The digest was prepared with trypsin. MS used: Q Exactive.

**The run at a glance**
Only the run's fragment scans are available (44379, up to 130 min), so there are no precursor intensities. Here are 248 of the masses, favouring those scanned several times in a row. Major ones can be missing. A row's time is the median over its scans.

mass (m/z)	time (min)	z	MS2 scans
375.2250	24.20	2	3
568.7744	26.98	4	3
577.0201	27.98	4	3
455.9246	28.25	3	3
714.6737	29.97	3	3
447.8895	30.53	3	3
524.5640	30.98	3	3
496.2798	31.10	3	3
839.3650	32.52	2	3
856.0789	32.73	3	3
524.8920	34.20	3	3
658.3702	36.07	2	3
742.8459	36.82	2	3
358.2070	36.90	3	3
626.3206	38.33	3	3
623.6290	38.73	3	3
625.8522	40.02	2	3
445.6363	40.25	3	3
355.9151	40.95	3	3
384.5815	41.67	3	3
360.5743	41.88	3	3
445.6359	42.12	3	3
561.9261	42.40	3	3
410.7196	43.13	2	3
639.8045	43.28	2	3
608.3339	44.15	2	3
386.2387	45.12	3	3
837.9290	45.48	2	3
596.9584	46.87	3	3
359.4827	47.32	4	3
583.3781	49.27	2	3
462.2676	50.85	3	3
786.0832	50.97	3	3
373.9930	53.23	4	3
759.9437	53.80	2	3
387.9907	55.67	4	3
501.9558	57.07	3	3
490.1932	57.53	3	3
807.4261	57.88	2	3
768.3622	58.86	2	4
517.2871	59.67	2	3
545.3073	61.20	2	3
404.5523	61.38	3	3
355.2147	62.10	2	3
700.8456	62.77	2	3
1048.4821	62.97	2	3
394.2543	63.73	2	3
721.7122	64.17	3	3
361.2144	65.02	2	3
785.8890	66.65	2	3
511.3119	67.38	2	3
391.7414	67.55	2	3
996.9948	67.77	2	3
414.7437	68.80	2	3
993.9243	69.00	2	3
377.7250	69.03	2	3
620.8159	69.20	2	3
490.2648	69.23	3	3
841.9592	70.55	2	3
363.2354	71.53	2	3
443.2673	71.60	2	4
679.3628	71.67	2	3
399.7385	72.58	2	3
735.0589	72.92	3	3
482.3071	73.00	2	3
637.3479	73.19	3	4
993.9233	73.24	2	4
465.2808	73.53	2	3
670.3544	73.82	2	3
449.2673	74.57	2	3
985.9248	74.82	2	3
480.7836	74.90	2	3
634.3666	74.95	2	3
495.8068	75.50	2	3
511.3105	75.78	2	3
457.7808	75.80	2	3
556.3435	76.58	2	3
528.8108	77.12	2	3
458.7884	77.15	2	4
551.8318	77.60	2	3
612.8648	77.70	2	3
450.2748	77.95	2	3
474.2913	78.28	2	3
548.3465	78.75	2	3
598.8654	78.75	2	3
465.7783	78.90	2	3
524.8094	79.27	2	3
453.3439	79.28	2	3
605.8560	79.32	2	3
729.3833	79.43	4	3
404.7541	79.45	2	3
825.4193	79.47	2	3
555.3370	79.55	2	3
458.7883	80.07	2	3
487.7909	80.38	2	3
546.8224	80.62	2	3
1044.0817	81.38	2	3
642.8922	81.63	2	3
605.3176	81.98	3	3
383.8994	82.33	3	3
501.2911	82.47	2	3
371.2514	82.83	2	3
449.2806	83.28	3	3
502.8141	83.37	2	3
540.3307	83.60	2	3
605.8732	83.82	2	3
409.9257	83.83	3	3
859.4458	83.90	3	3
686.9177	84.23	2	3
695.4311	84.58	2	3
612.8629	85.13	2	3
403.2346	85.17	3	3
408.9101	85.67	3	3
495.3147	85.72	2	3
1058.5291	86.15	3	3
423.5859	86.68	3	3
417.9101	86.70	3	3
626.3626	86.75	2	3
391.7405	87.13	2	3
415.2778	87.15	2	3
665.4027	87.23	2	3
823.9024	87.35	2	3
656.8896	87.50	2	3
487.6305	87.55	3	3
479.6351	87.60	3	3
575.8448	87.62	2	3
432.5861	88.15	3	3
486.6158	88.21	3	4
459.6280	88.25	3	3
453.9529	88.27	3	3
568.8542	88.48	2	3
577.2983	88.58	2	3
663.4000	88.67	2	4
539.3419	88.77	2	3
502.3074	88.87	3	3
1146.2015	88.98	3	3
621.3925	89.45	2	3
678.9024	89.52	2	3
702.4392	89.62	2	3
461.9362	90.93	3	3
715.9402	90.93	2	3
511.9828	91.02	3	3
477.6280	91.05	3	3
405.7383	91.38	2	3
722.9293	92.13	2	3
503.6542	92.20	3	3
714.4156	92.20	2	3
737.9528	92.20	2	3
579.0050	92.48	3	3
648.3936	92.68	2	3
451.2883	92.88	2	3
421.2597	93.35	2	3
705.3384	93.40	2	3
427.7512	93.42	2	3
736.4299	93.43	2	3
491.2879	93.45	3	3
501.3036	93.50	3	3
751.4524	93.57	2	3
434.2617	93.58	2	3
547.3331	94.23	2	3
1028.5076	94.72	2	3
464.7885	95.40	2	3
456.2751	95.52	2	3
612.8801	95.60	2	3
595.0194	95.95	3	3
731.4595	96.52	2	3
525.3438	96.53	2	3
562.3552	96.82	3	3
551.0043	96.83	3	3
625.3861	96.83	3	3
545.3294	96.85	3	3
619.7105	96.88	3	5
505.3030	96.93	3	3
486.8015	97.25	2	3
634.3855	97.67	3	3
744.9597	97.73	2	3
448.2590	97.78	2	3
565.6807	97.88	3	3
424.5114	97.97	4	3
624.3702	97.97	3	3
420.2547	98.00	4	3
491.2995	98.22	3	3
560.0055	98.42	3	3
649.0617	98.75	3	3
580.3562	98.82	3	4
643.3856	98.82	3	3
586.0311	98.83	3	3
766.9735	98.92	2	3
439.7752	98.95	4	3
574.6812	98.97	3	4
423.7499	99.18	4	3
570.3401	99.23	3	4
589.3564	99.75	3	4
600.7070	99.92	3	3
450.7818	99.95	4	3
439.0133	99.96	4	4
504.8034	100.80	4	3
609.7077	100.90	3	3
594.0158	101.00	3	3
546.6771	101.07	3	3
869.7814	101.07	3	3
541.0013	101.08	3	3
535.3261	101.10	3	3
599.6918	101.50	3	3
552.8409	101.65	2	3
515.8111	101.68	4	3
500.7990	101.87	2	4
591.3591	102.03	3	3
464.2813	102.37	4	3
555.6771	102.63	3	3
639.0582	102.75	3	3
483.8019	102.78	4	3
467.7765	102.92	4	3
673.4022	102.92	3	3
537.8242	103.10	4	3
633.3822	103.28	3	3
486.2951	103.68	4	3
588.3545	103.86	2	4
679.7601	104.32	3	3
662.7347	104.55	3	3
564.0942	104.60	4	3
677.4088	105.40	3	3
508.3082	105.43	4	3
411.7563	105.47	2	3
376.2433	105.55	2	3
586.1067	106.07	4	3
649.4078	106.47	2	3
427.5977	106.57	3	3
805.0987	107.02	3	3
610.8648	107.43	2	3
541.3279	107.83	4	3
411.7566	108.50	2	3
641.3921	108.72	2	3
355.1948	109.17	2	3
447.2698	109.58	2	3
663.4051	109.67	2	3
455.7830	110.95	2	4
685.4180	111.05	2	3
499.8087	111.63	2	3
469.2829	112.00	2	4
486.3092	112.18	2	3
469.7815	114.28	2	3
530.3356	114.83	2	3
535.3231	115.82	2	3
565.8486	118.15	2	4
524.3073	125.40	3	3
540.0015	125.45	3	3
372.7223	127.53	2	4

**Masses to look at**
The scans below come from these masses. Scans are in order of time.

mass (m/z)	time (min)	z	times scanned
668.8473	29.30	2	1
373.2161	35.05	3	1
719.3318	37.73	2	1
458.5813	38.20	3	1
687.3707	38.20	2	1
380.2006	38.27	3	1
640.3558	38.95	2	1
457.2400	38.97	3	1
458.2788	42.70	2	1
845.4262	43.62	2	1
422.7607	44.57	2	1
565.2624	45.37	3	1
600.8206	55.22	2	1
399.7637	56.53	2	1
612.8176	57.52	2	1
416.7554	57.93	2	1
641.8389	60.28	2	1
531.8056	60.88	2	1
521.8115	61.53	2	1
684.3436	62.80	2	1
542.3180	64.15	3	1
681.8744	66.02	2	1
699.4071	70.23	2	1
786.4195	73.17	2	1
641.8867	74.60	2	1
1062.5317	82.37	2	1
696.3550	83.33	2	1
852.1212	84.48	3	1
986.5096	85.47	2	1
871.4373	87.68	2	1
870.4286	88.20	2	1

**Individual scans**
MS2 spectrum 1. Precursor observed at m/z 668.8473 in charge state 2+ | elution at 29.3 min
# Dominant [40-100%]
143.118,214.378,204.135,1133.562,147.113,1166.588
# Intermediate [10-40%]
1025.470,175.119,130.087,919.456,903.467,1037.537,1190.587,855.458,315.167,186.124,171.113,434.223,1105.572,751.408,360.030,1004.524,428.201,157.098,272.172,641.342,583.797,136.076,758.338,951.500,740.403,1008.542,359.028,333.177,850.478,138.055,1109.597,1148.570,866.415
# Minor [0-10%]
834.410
Fragment matches:
- 130.087: y1-NH3
- 136.076: imm(Y)
- 143.118: a2
- 147.113: y1
- 171.113: b2
- 186.124: y2-H2O
- 204.135: y2
- 315.167: y3-H2O
- 333.177: y3
- 434.223: y4
- 583.797: y10²⁺
- 641.342: b6
- 740.403: b7
- 903.467: b8
- 1004.524: b9
- 1037.537: y9
- 1105.572: a10
- 1133.562: b10
- 1148.570: y10-H2O
- 1166.588: y10
- 1190.587: b11
Rank 1: GIEANRVYTEGK
Probability: 0.99

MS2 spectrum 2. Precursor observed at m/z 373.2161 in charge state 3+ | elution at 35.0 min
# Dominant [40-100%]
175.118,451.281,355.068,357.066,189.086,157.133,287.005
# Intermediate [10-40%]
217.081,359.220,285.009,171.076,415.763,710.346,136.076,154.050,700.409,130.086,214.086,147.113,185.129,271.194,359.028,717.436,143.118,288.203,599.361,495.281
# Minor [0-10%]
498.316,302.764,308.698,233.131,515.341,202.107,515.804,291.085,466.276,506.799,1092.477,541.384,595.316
Fragment matches:
- 157.133: internal AI-CO
- 175.118: y1
- 185.129: internal AI
- 189.086: a2
- 217.081: b2
- 308.698: y5²⁺
- 359.220: y6²⁺
- 415.763: y7²⁺
- 451.281: y8²⁺
- 498.316: y4-NH3
- 506.799: y9-H2O²⁺
- 515.341: y4
- 515.804: y9²⁺
- 599.361: y5-NH3
- 700.409: y6-NH3
- 717.436: y6
Rank 1: SEAITTALRR
Probability: 0.99

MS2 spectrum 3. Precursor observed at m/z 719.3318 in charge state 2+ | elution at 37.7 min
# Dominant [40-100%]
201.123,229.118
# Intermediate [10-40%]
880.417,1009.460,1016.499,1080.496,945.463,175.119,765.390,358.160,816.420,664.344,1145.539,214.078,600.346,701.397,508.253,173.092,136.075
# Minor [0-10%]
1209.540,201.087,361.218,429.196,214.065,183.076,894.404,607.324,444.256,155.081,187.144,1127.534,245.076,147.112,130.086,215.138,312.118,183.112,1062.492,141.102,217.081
Fragment matches:
- 173.092: internal EA-CO
- 175.119: y1
- 183.076: internal EA-H2O
- 201.087: internal EA
- 201.123: a2
- 217.081: internal DT
- 229.118: b2
- 245.076: internal ED
- 358.160: b3
- 361.218: y3
- 429.196: b4
- 444.256: y4-CH4SO
- 508.253: y4
- 600.346: y6-CH4SO
- 607.324: y5
- 664.344: y6
- 701.397: y7-CH4SO
- 765.390: y7
- 816.420: y8-CH4SO
- 880.417: y8
- 945.463: y9-CH4SO
- 1009.460: y9
- 1016.499: y10-CH4SO
- 1062.492: y10-H2O
- 1080.496: y10
- 1145.539: y11-CH4SO
- 1209.540: y11
Rank 1: DIEAEDTGVM[+15.9949]SVR
Probability: 0.99

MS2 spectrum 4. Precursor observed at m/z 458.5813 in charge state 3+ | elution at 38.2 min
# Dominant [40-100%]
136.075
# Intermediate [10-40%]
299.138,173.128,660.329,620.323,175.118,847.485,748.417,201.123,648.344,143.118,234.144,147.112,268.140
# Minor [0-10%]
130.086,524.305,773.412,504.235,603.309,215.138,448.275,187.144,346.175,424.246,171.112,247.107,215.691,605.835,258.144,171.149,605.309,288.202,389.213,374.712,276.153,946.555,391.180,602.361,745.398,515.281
Fragment matches:
- 130.086: y1-NH3
- 136.075: imm(Y)
- 147.112: y1
- 173.128: internal TV-CO
- 187.144: internal TL-CO
- 201.123: internal TV
- 215.138: internal TL
- 234.144: y2
- 299.138: a2
- 374.712: y7²⁺
- 424.246: y8²⁺
- 448.275: y4
- 524.305: y10²⁺
- 605.309: b11-H2O²⁺
- 605.835: y11²⁺
- 620.323: y6
- 748.417: y7
- 847.485: y8
- 946.555: y9
Rank 1: YYTVVKGDTLSK
Probability: 0.99

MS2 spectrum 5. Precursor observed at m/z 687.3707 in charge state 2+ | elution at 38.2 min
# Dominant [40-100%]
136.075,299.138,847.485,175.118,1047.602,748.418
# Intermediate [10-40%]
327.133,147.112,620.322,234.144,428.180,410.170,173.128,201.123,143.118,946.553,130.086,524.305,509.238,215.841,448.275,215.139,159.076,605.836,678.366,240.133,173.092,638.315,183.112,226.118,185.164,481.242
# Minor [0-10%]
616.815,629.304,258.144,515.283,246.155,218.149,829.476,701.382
Same neutral mass as scan 4, at another charge and at about the same time. Recurring here: that scan's y2, y4, y6, y7, y8, y9, y10²⁺ and y11²⁺.
Fragment matches:
- 130.086: y1-NH3
- 136.075: imm(Y)
- 147.112: y1
- 173.128: internal TV-CO
- 183.112: internal TV-H2O
- 201.123: internal TV
- 215.139: internal TL
- 234.144: y2
- 299.138: a2
- 327.133: b2
- 410.170: b3-H2O
- 428.180: b3
- 448.275: y4
- 509.238: b4-H2O
- 524.305: y10²⁺
- 605.836: y11²⁺
- 620.322: y6
- 678.366: p-H2O²⁺
- 748.418: y7
- 829.476: y8-H2O
- 847.485: y8
- 946.553: y9
- 1047.602: y10
Rank 1: YYTVVKGDTLSK
Probability: 0.99

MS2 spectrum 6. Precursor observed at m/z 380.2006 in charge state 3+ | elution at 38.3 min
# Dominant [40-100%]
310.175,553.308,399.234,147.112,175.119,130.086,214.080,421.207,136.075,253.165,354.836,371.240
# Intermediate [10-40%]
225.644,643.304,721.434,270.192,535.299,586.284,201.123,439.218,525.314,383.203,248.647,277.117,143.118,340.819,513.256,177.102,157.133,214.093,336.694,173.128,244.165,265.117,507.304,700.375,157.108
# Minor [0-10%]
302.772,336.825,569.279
Fragment matches:
- 130.086: y1-NH3
- 136.075: imm(Y)
- 147.112: y1
- 248.647: b4²⁺
- 253.165: b2-NH3
- 270.192: b2
- 277.117: internal FE
- 310.175: y2
- 371.240: a3
- 383.203: internal REP
- 399.234: b3
- 421.207: y3-H2O
- 439.218: y3
- 513.256: y8²⁺
- 525.314: a5
- 535.299: b5-H2O
- 553.308: b5
- 586.284: y4
- 643.304: y5
- 700.375: b6
Rank 1: LREPGFEYK
Probability: 0.99

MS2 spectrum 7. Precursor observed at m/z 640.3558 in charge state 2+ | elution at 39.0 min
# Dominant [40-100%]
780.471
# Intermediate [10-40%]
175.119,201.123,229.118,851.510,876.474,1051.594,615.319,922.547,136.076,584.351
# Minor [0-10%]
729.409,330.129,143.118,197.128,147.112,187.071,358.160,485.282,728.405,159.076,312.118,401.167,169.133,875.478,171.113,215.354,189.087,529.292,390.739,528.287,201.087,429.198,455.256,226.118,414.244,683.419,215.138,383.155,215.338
Fragment matches:
- 143.118: internal VA-CO
- 169.133: internal PV-CO
- 171.113: internal VA
- 175.119: y1
- 197.128: internal PV
- 201.087: internal EA
- 201.123: a2
- 229.118: b2
- 312.118: internal EEA-H2O
- 330.129: internal EEA
- 358.160: b3
- 390.739: y8²⁺
- 401.167: internal EEAA
- 414.244: y4
- 429.198: b4
- 485.282: y5
- 584.351: y6
- 683.419: y7
- 780.471: y8
- 851.510: y9
- 922.547: y10
- 1051.594: y11
Rank 1: VEEAAPVVAAPAR
Probability: 0.99

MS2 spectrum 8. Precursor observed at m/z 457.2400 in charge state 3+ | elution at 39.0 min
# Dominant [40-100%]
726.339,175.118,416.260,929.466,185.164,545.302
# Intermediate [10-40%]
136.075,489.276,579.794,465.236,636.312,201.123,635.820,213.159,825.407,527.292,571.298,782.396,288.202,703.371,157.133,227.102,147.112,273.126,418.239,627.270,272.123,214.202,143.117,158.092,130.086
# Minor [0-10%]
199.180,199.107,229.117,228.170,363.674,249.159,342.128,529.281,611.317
Fragment matches:
- 158.092: y1-NH3
- 175.118: y1
- 199.107: internal PE-CO
- 201.123: a2
- 227.102: internal PE
- 229.117: b2
- 288.202: y2
- 342.128: internal PED
- 363.674: b6²⁺
- 416.260: y4
- 527.292: y5-H2O
- 545.302: y5
- 571.298: y10²⁺
- 611.317: b5
- 635.820: y11²⁺
- 726.339: b6
- 825.407: b7
Rank 1: VERPEDVEGALR
Probability: 0.99

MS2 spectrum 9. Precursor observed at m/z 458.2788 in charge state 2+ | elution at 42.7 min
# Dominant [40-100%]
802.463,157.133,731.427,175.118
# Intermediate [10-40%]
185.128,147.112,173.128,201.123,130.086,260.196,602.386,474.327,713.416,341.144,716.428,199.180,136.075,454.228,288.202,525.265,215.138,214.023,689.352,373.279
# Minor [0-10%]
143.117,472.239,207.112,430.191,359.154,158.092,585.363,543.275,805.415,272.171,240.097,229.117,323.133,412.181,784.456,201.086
Fragment matches:
- 130.086: y1-NH3
- 147.112: y1
- 157.133: a2
- 185.128: b2
- 201.086: internal AE
- 215.138: internal TL
- 260.196: y2
- 341.144: internal EQT-H2O
- 359.154: internal EQT
- 373.279: y3
- 430.191: internal AEQT
- 472.239: internal EQTL
- 474.327: y4
- 525.265: b5-H2O
- 543.275: b5
- 585.363: y5-NH3
- 602.386: y5
- 713.416: y6-H2O
- 731.427: y6
- 784.456: y7-H2O
- 802.463: y7
Rank 1: LAEQTLLK
Probability: 0.99

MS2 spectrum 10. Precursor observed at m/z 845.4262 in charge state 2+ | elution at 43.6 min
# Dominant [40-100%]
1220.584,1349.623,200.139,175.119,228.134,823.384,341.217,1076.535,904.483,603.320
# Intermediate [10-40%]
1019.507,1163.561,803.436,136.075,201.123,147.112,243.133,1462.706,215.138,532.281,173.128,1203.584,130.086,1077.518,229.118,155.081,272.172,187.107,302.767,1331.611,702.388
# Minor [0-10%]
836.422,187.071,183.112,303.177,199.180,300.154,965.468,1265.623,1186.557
Fragment matches:
- 173.128: internal TV-CO
- 175.119: y1
- 183.112: internal TV-H2O
- 187.071: internal EG
- 200.139: a2
- 201.123: internal TV
- 215.138: internal LE-CO
- 228.134: b2
- 243.133: internal LE
- 300.154: internal LEG
- 303.177: y2
- 341.217: b3
- 532.281: y4
- 603.320: y5
- 702.388: y6
- 803.436: y7
- 836.422: p-H2O²⁺
- 904.483: y8
- 1019.507: y9
- 1076.535: y10
- 1163.561: y11
- 1220.584: y12
- 1331.611: y13-H2O
- 1349.623: y13
- 1462.706: y14
Rank 1: NLLEGSGN[+0.9840]TTVATQQR
Probability: 0.99

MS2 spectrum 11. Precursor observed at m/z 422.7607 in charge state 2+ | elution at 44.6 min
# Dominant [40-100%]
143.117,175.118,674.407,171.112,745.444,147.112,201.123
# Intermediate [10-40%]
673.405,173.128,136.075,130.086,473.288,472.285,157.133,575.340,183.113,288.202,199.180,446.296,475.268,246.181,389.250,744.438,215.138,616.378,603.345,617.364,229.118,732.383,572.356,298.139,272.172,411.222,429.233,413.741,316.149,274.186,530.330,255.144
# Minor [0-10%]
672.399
Fragment matches:
- 130.086: y1-NH3
- 143.117: a2
- 147.112: y1
- 171.112: b2
- 173.128: internal SL-CO
- 183.113: internal SL-H2O
- 201.123: internal SL
- 215.138: y4-NH3²⁺
- 229.118: internal VE
- 246.181: y2
- 298.139: internal VES-H2O
- 316.149: internal VES
- 429.233: internal VESL
- 446.296: y4
- 575.340: y5
- 674.407: y6
- 745.444: y7
Rank 1: VAVESLVK
Probability: 0.95

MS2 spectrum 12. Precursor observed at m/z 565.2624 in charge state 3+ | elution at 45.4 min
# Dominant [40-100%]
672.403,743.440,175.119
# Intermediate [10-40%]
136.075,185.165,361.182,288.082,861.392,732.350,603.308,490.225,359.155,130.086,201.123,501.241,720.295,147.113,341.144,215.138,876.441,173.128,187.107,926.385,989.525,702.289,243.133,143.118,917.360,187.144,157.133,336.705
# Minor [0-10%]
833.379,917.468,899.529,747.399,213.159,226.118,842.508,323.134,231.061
Fragment matches:
- 175.119: y1
- 361.182: y3
- 490.225: y4
- 603.308: y5
- 702.289: b6-H2O
- 720.295: b6
- 732.350: y6
- 833.379: b7
- 861.392: y7
Rank 1: ERM[+15.9949]N[+0.9840]ATLEELEGER
Probability: 0.90

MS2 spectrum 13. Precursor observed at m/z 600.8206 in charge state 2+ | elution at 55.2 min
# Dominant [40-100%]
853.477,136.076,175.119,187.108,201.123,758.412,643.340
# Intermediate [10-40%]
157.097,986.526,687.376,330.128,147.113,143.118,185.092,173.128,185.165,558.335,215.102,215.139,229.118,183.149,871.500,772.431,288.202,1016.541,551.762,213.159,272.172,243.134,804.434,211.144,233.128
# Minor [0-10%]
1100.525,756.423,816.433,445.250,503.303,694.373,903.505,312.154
Fragment matches:
- 175.119: y1
- 187.108: a2
- 215.102: b2
- 330.128: b3
- 445.250: y4
- 558.335: y5
- 687.376: y6
- 758.412: y7
- 871.500: y8
- 986.526: y9
Rank 1: DVDLAQ[+0.9840]LQAAR
Probability: 0.90

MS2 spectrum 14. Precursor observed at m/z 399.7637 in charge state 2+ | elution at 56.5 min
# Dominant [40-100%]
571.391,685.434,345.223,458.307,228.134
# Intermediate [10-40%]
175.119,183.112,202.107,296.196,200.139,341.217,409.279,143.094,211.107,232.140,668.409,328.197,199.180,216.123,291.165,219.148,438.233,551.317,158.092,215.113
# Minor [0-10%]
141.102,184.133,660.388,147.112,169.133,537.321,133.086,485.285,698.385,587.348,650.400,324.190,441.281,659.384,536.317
Fragment matches:
- 158.092: y1-NH3
- 175.119: y1
- 200.139: a2
- 211.107: b2-NH3
- 215.113: y2-NH3
- 228.134: b2
- 232.140: y2
- 324.190: b3-NH3
- 328.197: y3-NH3
- 341.217: b3
- 345.223: y3
- 441.281: y4-NH3
- 458.307: y4
- 571.391: y5
- 668.409: y6-NH3
- 685.434: y6
Rank 1: INLIIGR
Probability: 0.98

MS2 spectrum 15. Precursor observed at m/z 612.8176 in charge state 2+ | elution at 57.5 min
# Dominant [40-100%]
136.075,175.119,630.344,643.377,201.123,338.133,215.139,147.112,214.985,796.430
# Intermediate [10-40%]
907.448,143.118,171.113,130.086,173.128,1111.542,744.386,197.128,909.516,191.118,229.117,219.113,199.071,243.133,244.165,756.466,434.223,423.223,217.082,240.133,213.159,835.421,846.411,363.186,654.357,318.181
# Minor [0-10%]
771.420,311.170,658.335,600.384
Fragment matches:
- 130.086: y1-NH3
- 136.075: imm(Y)
- 143.118: a2
- 147.112: y1
- 171.113: b2
- 311.170: internal NPV
- 318.181: b3
- 363.186: y3
- 434.223: y4
- 630.344: y6
- 744.386: y7
- 907.448: y8
- 1111.542: y10
Rank 1: LGFYNPVASEK
Probability: 0.99

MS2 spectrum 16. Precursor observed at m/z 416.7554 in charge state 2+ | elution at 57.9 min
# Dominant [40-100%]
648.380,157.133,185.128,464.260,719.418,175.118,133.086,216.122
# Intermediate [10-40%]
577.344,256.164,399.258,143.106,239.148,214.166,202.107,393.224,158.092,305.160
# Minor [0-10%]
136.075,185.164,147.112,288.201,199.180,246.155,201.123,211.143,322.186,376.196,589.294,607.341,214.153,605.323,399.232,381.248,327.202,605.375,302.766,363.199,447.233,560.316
Fragment matches:
- 157.133: a2
- 158.092: y1-NH3
- 175.118: y1
- 185.128: b2
- 256.164: b3
- 305.160: y2-NH3
- 322.186: y2
- 327.202: internal AALA
- 376.196: y3-NH3
- 393.224: y3
- 447.233: y4-NH3
- 464.260: y4
- 560.316: y5-NH3
- 577.344: y5
- 648.380: y6
- 719.418: y7
Rank 1: LAALAAFR
Probability: 0.99

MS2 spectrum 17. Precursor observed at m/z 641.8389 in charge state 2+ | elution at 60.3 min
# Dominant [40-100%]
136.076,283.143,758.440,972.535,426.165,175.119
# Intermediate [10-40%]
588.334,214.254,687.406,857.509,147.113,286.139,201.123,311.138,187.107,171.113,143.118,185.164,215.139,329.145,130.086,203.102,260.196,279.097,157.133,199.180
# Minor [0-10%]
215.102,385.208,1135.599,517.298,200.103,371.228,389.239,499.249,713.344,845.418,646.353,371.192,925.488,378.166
Fragment matches:
- 130.086: y1-NH3
- 136.076: imm(Y)
- 143.118: internal VA-CO
- 147.113: y1
- 171.113: internal VA
- 187.107: internal DV-CO
- 200.103: internal AQ
- 215.102: internal DV
- 260.196: y2
- 279.097: internal YD
- 283.143: a2
- 286.139: internal DVA
- 311.138: b2
- 329.145: internal AQE
- 371.192: internal QEL
- 371.228: y3-H2O
- 378.166: internal YDV
- 385.208: internal DVAV
- 389.239: y3
- 426.165: b3
- 517.298: y4
- 588.334: y5
- 687.406: y6
- 758.440: y7
- 857.509: y8
- 972.535: y9
- 1135.599: y10
Rank 1: FYDVAVAQELK
Probability: 0.99

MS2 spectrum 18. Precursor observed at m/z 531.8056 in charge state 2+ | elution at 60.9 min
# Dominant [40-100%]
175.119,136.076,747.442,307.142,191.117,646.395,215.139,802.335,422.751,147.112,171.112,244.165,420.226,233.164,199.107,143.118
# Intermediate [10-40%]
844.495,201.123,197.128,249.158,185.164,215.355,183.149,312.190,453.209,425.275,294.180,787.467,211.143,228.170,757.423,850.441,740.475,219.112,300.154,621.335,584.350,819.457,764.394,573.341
Fragment matches:
- 147.112: y1
- 191.117: a2
- 219.112: b2
- 294.180: internal PTI-H2O
- 307.142: y2
- 312.190: internal PTI
- 420.226: y3
- 422.751: y7²⁺
- 425.275: internal PTII
- 646.395: y5
- 747.442: y6
- 844.495: y7
Rank 1: FAPTIIIC[+57.0215]K
Probability: 0.99

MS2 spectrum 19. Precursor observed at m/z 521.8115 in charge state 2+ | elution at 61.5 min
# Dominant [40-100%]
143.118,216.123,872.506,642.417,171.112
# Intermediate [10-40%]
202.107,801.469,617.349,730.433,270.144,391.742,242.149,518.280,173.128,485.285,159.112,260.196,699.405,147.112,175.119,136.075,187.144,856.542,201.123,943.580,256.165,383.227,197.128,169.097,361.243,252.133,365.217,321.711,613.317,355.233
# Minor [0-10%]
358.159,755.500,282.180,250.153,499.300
Fragment matches:
- 143.118: a2
- 147.112: y1
- 171.112: b2
- 242.149: b3
- 256.165: internal AAL
- 260.196: y2
- 355.233: internal VAAL
- 358.159: internal VEE
- 518.280: y4
- 617.349: y5
- 730.433: y6
- 801.469: y7
- 872.506: y8
Rank 1: AVAALVEELK
Probability: 0.99

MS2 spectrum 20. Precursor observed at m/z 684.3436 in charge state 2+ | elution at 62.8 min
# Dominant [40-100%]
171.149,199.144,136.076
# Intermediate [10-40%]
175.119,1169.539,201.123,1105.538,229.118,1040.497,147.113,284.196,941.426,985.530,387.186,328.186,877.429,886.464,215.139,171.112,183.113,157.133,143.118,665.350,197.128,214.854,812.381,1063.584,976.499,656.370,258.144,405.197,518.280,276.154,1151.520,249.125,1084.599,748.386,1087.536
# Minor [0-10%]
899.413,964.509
Fragment matches:
- 147.113: y1
- 171.149: a2
- 199.144: b2
- 201.123: internal VQ[+0.9840]-CO
- 229.118: internal VQ[+0.9840]
- 258.144: y2-H2O
- 276.154: y2
- 328.186: b3
- 387.186: y3-H2O
- 405.197: y3
- 518.280: y4
- 665.350: y5
- 748.386: y6-CH4SO
- 812.381: y6
- 877.429: y7-CH4SO
- 941.426: y7
- 976.499: y8-CH4SO
- 1040.497: y8
- 1105.538: y9-CH4SO
- 1151.520: y9-H2O
- 1169.539: y9
Rank 1: VVQ[+0.9840]VEM[+15.9949]FIEEK
Probability: 0.99

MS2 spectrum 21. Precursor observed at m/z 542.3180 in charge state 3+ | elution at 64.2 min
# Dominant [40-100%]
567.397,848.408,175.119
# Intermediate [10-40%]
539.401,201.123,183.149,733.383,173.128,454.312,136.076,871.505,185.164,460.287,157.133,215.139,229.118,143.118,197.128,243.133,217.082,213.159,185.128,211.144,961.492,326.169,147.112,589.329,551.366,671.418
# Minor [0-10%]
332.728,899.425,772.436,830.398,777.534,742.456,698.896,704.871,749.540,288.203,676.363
Fragment matches:
- 157.133: internal AL-CO
- 175.119: y1
- 183.149: internal IP-CO
- 185.128: internal AL
- 201.123: internal ID-CO
- 211.144: internal IP
- 217.082: internal SE
- 229.118: internal ID
- 288.203: y2
- 326.169: internal PID
- 332.728: b6²⁺
- 454.312: b4
- 460.287: y4
- 539.401: a5
- 567.397: b5
- 589.329: y5
- 676.363: y6
- 733.383: y7
- 749.540: a7
- 777.534: b7
- 830.398: y8-H2O
- 848.408: y8
- 961.492: y9
Rank 1: ARILIPIDGSETALR
Probability: 0.99

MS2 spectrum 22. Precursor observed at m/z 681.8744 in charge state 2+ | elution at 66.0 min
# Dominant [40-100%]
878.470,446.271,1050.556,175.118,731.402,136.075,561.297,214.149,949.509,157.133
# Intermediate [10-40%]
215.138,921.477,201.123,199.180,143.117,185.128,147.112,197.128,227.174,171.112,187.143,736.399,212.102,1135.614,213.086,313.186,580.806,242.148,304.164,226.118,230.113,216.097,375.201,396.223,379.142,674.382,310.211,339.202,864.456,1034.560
Fragment matches:
- 143.117: internal GL-CO
- 157.133: a2
- 171.112: internal GL
- 175.118: y1
- 185.128: b2
- 201.123: internal SL
- 212.102: internal QT-H2O
- 230.113: internal QT
- 242.148: internal LQ
- 313.186: b3
- 396.223: b4-H2O
- 446.271: y4
- 561.297: y5
- 580.806: y11-H2O²⁺
- 674.382: y6
- 731.402: y7
- 878.470: y8
- 949.509: y9
- 1050.556: y10
Rank 1: ALQTAFGLDASLR
Probability: 0.99

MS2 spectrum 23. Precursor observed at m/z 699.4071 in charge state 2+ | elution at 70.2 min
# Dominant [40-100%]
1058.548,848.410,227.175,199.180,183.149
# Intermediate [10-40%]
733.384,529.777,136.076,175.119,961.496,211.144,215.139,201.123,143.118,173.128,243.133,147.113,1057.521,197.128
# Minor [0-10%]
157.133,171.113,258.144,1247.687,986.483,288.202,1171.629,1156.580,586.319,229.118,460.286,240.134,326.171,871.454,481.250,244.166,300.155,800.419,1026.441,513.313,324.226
Relative to scan 21, this peptide measures about 227.13 Da lighter. Recurring here: that scan's y1, y2, y4, y7, y8 and y9. Shifted by that mass: scan 21's b4 to 227.175 (b2 here).
Fragment matches:
- 175.119: y1
- 183.149: internal IP-CO
- 199.180: a2
- 201.123: internal ID-CO
- 211.144: internal IP
- 227.175: b2
- 229.118: internal ID
- 288.202: y2
- 324.226: internal LIP
- 326.171: internal PID
- 460.286: y4
- 481.250: y9²⁺
- 529.777: y10²⁺
- 586.319: y11²⁺
- 733.384: y7
- 848.410: y8
- 961.496: y9
- 1058.548: y10
- 1171.629: y11
Rank 1: ILIPIDGSETALR
Probability: 0.99

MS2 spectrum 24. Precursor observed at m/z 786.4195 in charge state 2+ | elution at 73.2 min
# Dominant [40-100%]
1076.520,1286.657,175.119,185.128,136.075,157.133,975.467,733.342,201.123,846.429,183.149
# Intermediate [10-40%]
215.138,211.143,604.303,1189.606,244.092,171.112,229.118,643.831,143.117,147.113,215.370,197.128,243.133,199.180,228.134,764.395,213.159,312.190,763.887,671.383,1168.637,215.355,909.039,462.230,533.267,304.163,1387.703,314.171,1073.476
Fragment matches:
- 157.133: a2
- 175.119: y1
- 183.149: internal PL-CO
- 185.128: b2
- 197.128: internal IT-H2O
- 211.143: internal PL
- 215.138: internal IT
- 243.133: internal EL
- 304.163: y2
- 312.190: internal ITP
- 314.171: internal LEA
- 462.230: y4
- 533.267: y5
- 604.303: y6
- 643.831: y12²⁺
- 733.342: y7
- 846.429: y8
- 975.467: y9
- 1076.520: y10
- 1189.606: y11
- 1286.657: y12
- 1387.703: y13
Rank 1: AITPLTELEAASAER
Probability: 0.99

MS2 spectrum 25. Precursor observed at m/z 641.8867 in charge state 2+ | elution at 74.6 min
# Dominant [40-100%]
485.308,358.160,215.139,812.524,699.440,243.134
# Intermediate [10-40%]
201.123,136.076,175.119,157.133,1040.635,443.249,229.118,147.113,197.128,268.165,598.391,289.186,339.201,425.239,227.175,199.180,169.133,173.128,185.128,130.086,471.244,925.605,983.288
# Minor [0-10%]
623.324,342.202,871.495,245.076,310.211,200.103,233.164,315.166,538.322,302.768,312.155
Fragment matches:
- 130.086: y1-NH3
- 147.113: y1
- 169.133: internal PV-CO
- 197.128: internal PV
- 199.180: internal IL-CO
- 201.123: y2-NH3
- 215.139: a2
- 227.175: internal IL
- 229.118: internal DI
- 243.134: b2
- 245.076: internal ED
- 268.165: internal PVA
- 289.186: y3
- 310.211: internal IPV
- 339.201: internal PVAA
- 342.202: internal DIL
- 358.160: b3
- 443.249: a4
- 471.244: b4
- 485.308: y5
- 598.391: y6
- 699.440: y7
- 812.524: y8
- 925.605: y9
- 1040.635: y10
Rank 1: LEDILTIPVAAK
Probability: 0.99

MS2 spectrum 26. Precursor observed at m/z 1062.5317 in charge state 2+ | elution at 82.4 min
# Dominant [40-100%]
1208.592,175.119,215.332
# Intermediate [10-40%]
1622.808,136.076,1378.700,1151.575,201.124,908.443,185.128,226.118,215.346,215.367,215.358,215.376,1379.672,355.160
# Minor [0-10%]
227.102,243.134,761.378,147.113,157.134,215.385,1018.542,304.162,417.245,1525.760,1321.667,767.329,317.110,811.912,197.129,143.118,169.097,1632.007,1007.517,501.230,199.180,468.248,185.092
Fragment matches:
- 157.134: a2
- 175.119: y1
- 185.092: internal SP
- 185.128: b2
- 243.134: internal IE
- 304.162: y2
- 317.110: internal NDS
- 417.245: y3
- 501.230: b5
- 761.378: y6
- 811.912: y15²⁺
- 908.443: y7
- 1007.517: y8
- 1151.575: y10
- 1208.592: y11
- 1321.667: y12
- 1378.700: y13
- 1525.760: y14
- 1622.808: y15
Rank 1: LANDSPFGLGGSVFTQDIER with an M+1 precursor
Probability: 0.99

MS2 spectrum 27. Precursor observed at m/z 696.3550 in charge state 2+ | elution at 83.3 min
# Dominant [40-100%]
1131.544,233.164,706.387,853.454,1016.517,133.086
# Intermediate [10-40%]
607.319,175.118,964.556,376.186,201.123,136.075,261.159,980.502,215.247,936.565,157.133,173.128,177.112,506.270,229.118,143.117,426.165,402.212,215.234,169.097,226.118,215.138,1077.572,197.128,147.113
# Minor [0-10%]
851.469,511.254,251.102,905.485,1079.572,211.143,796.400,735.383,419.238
Fragment matches:
- 136.075: imm(Y)
- 173.128: internal VT-CO
- 175.118: y1
- 201.123: internal VT
- 229.118: internal ID
- 233.164: a2
- 261.159: b2
- 376.186: b3
- 402.212: y3-NH3
- 419.238: y3
- 426.165: internal DYF
- 506.270: y4
- 511.254: internal YFVT
- 607.319: y5
- 706.387: y6
- 853.454: y7
- 1016.517: y8
- 1131.544: y9
Rank 1: FIDYFVTSPFR
Probability: 0.99

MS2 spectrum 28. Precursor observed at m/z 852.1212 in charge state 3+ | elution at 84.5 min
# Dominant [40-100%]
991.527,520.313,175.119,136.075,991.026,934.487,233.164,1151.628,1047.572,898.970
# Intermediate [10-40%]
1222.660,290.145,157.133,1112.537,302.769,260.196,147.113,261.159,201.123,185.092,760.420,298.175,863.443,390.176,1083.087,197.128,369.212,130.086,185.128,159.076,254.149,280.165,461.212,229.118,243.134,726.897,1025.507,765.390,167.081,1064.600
Fragment matches:
- 175.119: y1
- 290.145: y2
- 390.176: b3
- 461.212: b4
- 726.897: y12²⁺
- 863.443: y15²⁺
- 898.970: y16²⁺
- 934.487: y17²⁺
- 991.026: y18²⁺
- 991.527: y18²⁺ iso1
- 1047.572: y19²⁺
- 1083.087: y20²⁺
Rank 1: FNQAIIAAGSEPVRLPFLPQDDR
Probability: 0.90

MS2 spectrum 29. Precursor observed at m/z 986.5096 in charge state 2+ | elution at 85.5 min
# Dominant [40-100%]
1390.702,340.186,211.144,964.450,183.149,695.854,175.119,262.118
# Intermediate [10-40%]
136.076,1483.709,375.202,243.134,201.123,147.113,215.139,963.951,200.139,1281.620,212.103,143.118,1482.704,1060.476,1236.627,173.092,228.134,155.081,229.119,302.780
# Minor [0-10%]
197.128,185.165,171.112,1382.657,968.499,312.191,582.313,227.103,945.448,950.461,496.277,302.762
Fragment matches:
- 147.113: y1
- 212.103: internal PGG
- 215.139: a2
- 243.134: b2
- 312.191: a3
- 340.186: b3
- 582.313: b5
- 695.854: y13²⁺
- 1236.627: y11
- 1390.702: y13
Rank 1: LEPLEPGGPNFEFVDAIK
Probability: 0.90

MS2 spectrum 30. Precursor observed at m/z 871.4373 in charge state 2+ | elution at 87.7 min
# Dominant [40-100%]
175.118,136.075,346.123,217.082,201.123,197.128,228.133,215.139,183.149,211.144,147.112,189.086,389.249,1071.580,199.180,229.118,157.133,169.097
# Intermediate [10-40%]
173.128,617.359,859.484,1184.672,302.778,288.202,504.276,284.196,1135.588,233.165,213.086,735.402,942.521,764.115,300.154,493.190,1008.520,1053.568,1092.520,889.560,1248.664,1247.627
Fragment matches:
- 175.118: y1
- 189.086: a2
- 217.082: b2
- 288.202: y2
- 346.123: b3
- 389.249: y3
- 493.190: b4
- 504.276: y4
- 617.359: y5
- 859.484: y7
- 942.521: y8-CH4SO
Rank 1: SEEFLQM[+15.9949]EILDTLR with an M+2 precursor
Probability: 0.98

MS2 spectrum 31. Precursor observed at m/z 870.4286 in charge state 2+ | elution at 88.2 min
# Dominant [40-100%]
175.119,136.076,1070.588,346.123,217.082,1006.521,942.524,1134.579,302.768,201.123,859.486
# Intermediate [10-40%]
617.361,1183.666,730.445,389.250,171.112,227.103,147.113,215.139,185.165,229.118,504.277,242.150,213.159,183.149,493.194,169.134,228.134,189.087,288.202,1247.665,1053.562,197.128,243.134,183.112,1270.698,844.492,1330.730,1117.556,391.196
Fragment matches:
- 175.119: y1
- 189.087: a2
- 197.128: internal TL-H2O
- 201.123: internal LD-CO
- 215.139: internal TL
- 217.082: b2
- 229.118: internal LD
- 242.150: internal LQ
- 243.134: internal EI
- 288.202: y2
- 346.123: b3
- 389.250: y3
- 493.194: b4
- 504.277: y4
- 617.361: y5
- 730.445: y6
- 859.486: y7
- 942.524: y8-CH4SO
- 1006.521: y8
- 1070.588: y9-CH4SO
- 1117.556: y9-NH3
- 1134.579: y9
- 1183.666: y10-CH4SO
- 1247.665: y10
- 1330.730: y11-CH4SO
Rank 1: SEEFLQM[+15.9949]EILDTLR
Probability: 0.99

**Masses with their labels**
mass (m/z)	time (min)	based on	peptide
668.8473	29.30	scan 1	GIEANRVYTEGK
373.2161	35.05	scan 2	SEAITTALRR
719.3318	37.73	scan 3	DIEAEDTGVM[+15.9949]SVR
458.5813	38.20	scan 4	YYTVVKGDTLSK
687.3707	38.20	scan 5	YYTVVKGDTLSK
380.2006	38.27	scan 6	LREPGFEYK
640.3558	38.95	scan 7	VEEAAPVVAAPAR
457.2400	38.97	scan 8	VERPEDVEGALR
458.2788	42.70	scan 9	LAEQTLLK
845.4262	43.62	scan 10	NLLEGSGN[+0.9840]TTVATQQR
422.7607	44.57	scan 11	VAVESLVK
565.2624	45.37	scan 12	ERM[+15.9949]N[+0.9840]ATLEELEGER
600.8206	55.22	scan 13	DVDLAQ[+0.9840]LQAAR
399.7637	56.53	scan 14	INLIIGR
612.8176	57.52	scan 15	LGFYNPVASEK
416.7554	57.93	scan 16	LAALAAFR
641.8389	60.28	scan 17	FYDVAVAQELK
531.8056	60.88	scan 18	FAPTIIIC[+57.0215]K
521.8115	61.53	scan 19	AVAALVEELK
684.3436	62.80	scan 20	VVQ[+0.9840]VEM[+15.9949]FIEEK
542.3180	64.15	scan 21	ARILIPIDGSETALR
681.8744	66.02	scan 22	ALQTAFGLDASLR
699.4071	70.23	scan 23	ILIPIDGSETALR
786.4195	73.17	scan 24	AITPLTELEAASAER
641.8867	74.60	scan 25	LEDILTIPVAAK
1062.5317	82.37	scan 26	LANDSPFGLGGSVFTQDIER with an M+1 precursor
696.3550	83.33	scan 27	FIDYFVTSPFR
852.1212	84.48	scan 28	FNQAIIAAGSEPVRLPFLPQDDR
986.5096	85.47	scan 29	LEPLEPGGPNFEFVDAIK
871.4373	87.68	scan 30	SEEFLQM[+15.9949]EILDTLR with an M+2 precursor
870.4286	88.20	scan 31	SEEFLQM[+15.9949]EILDTLR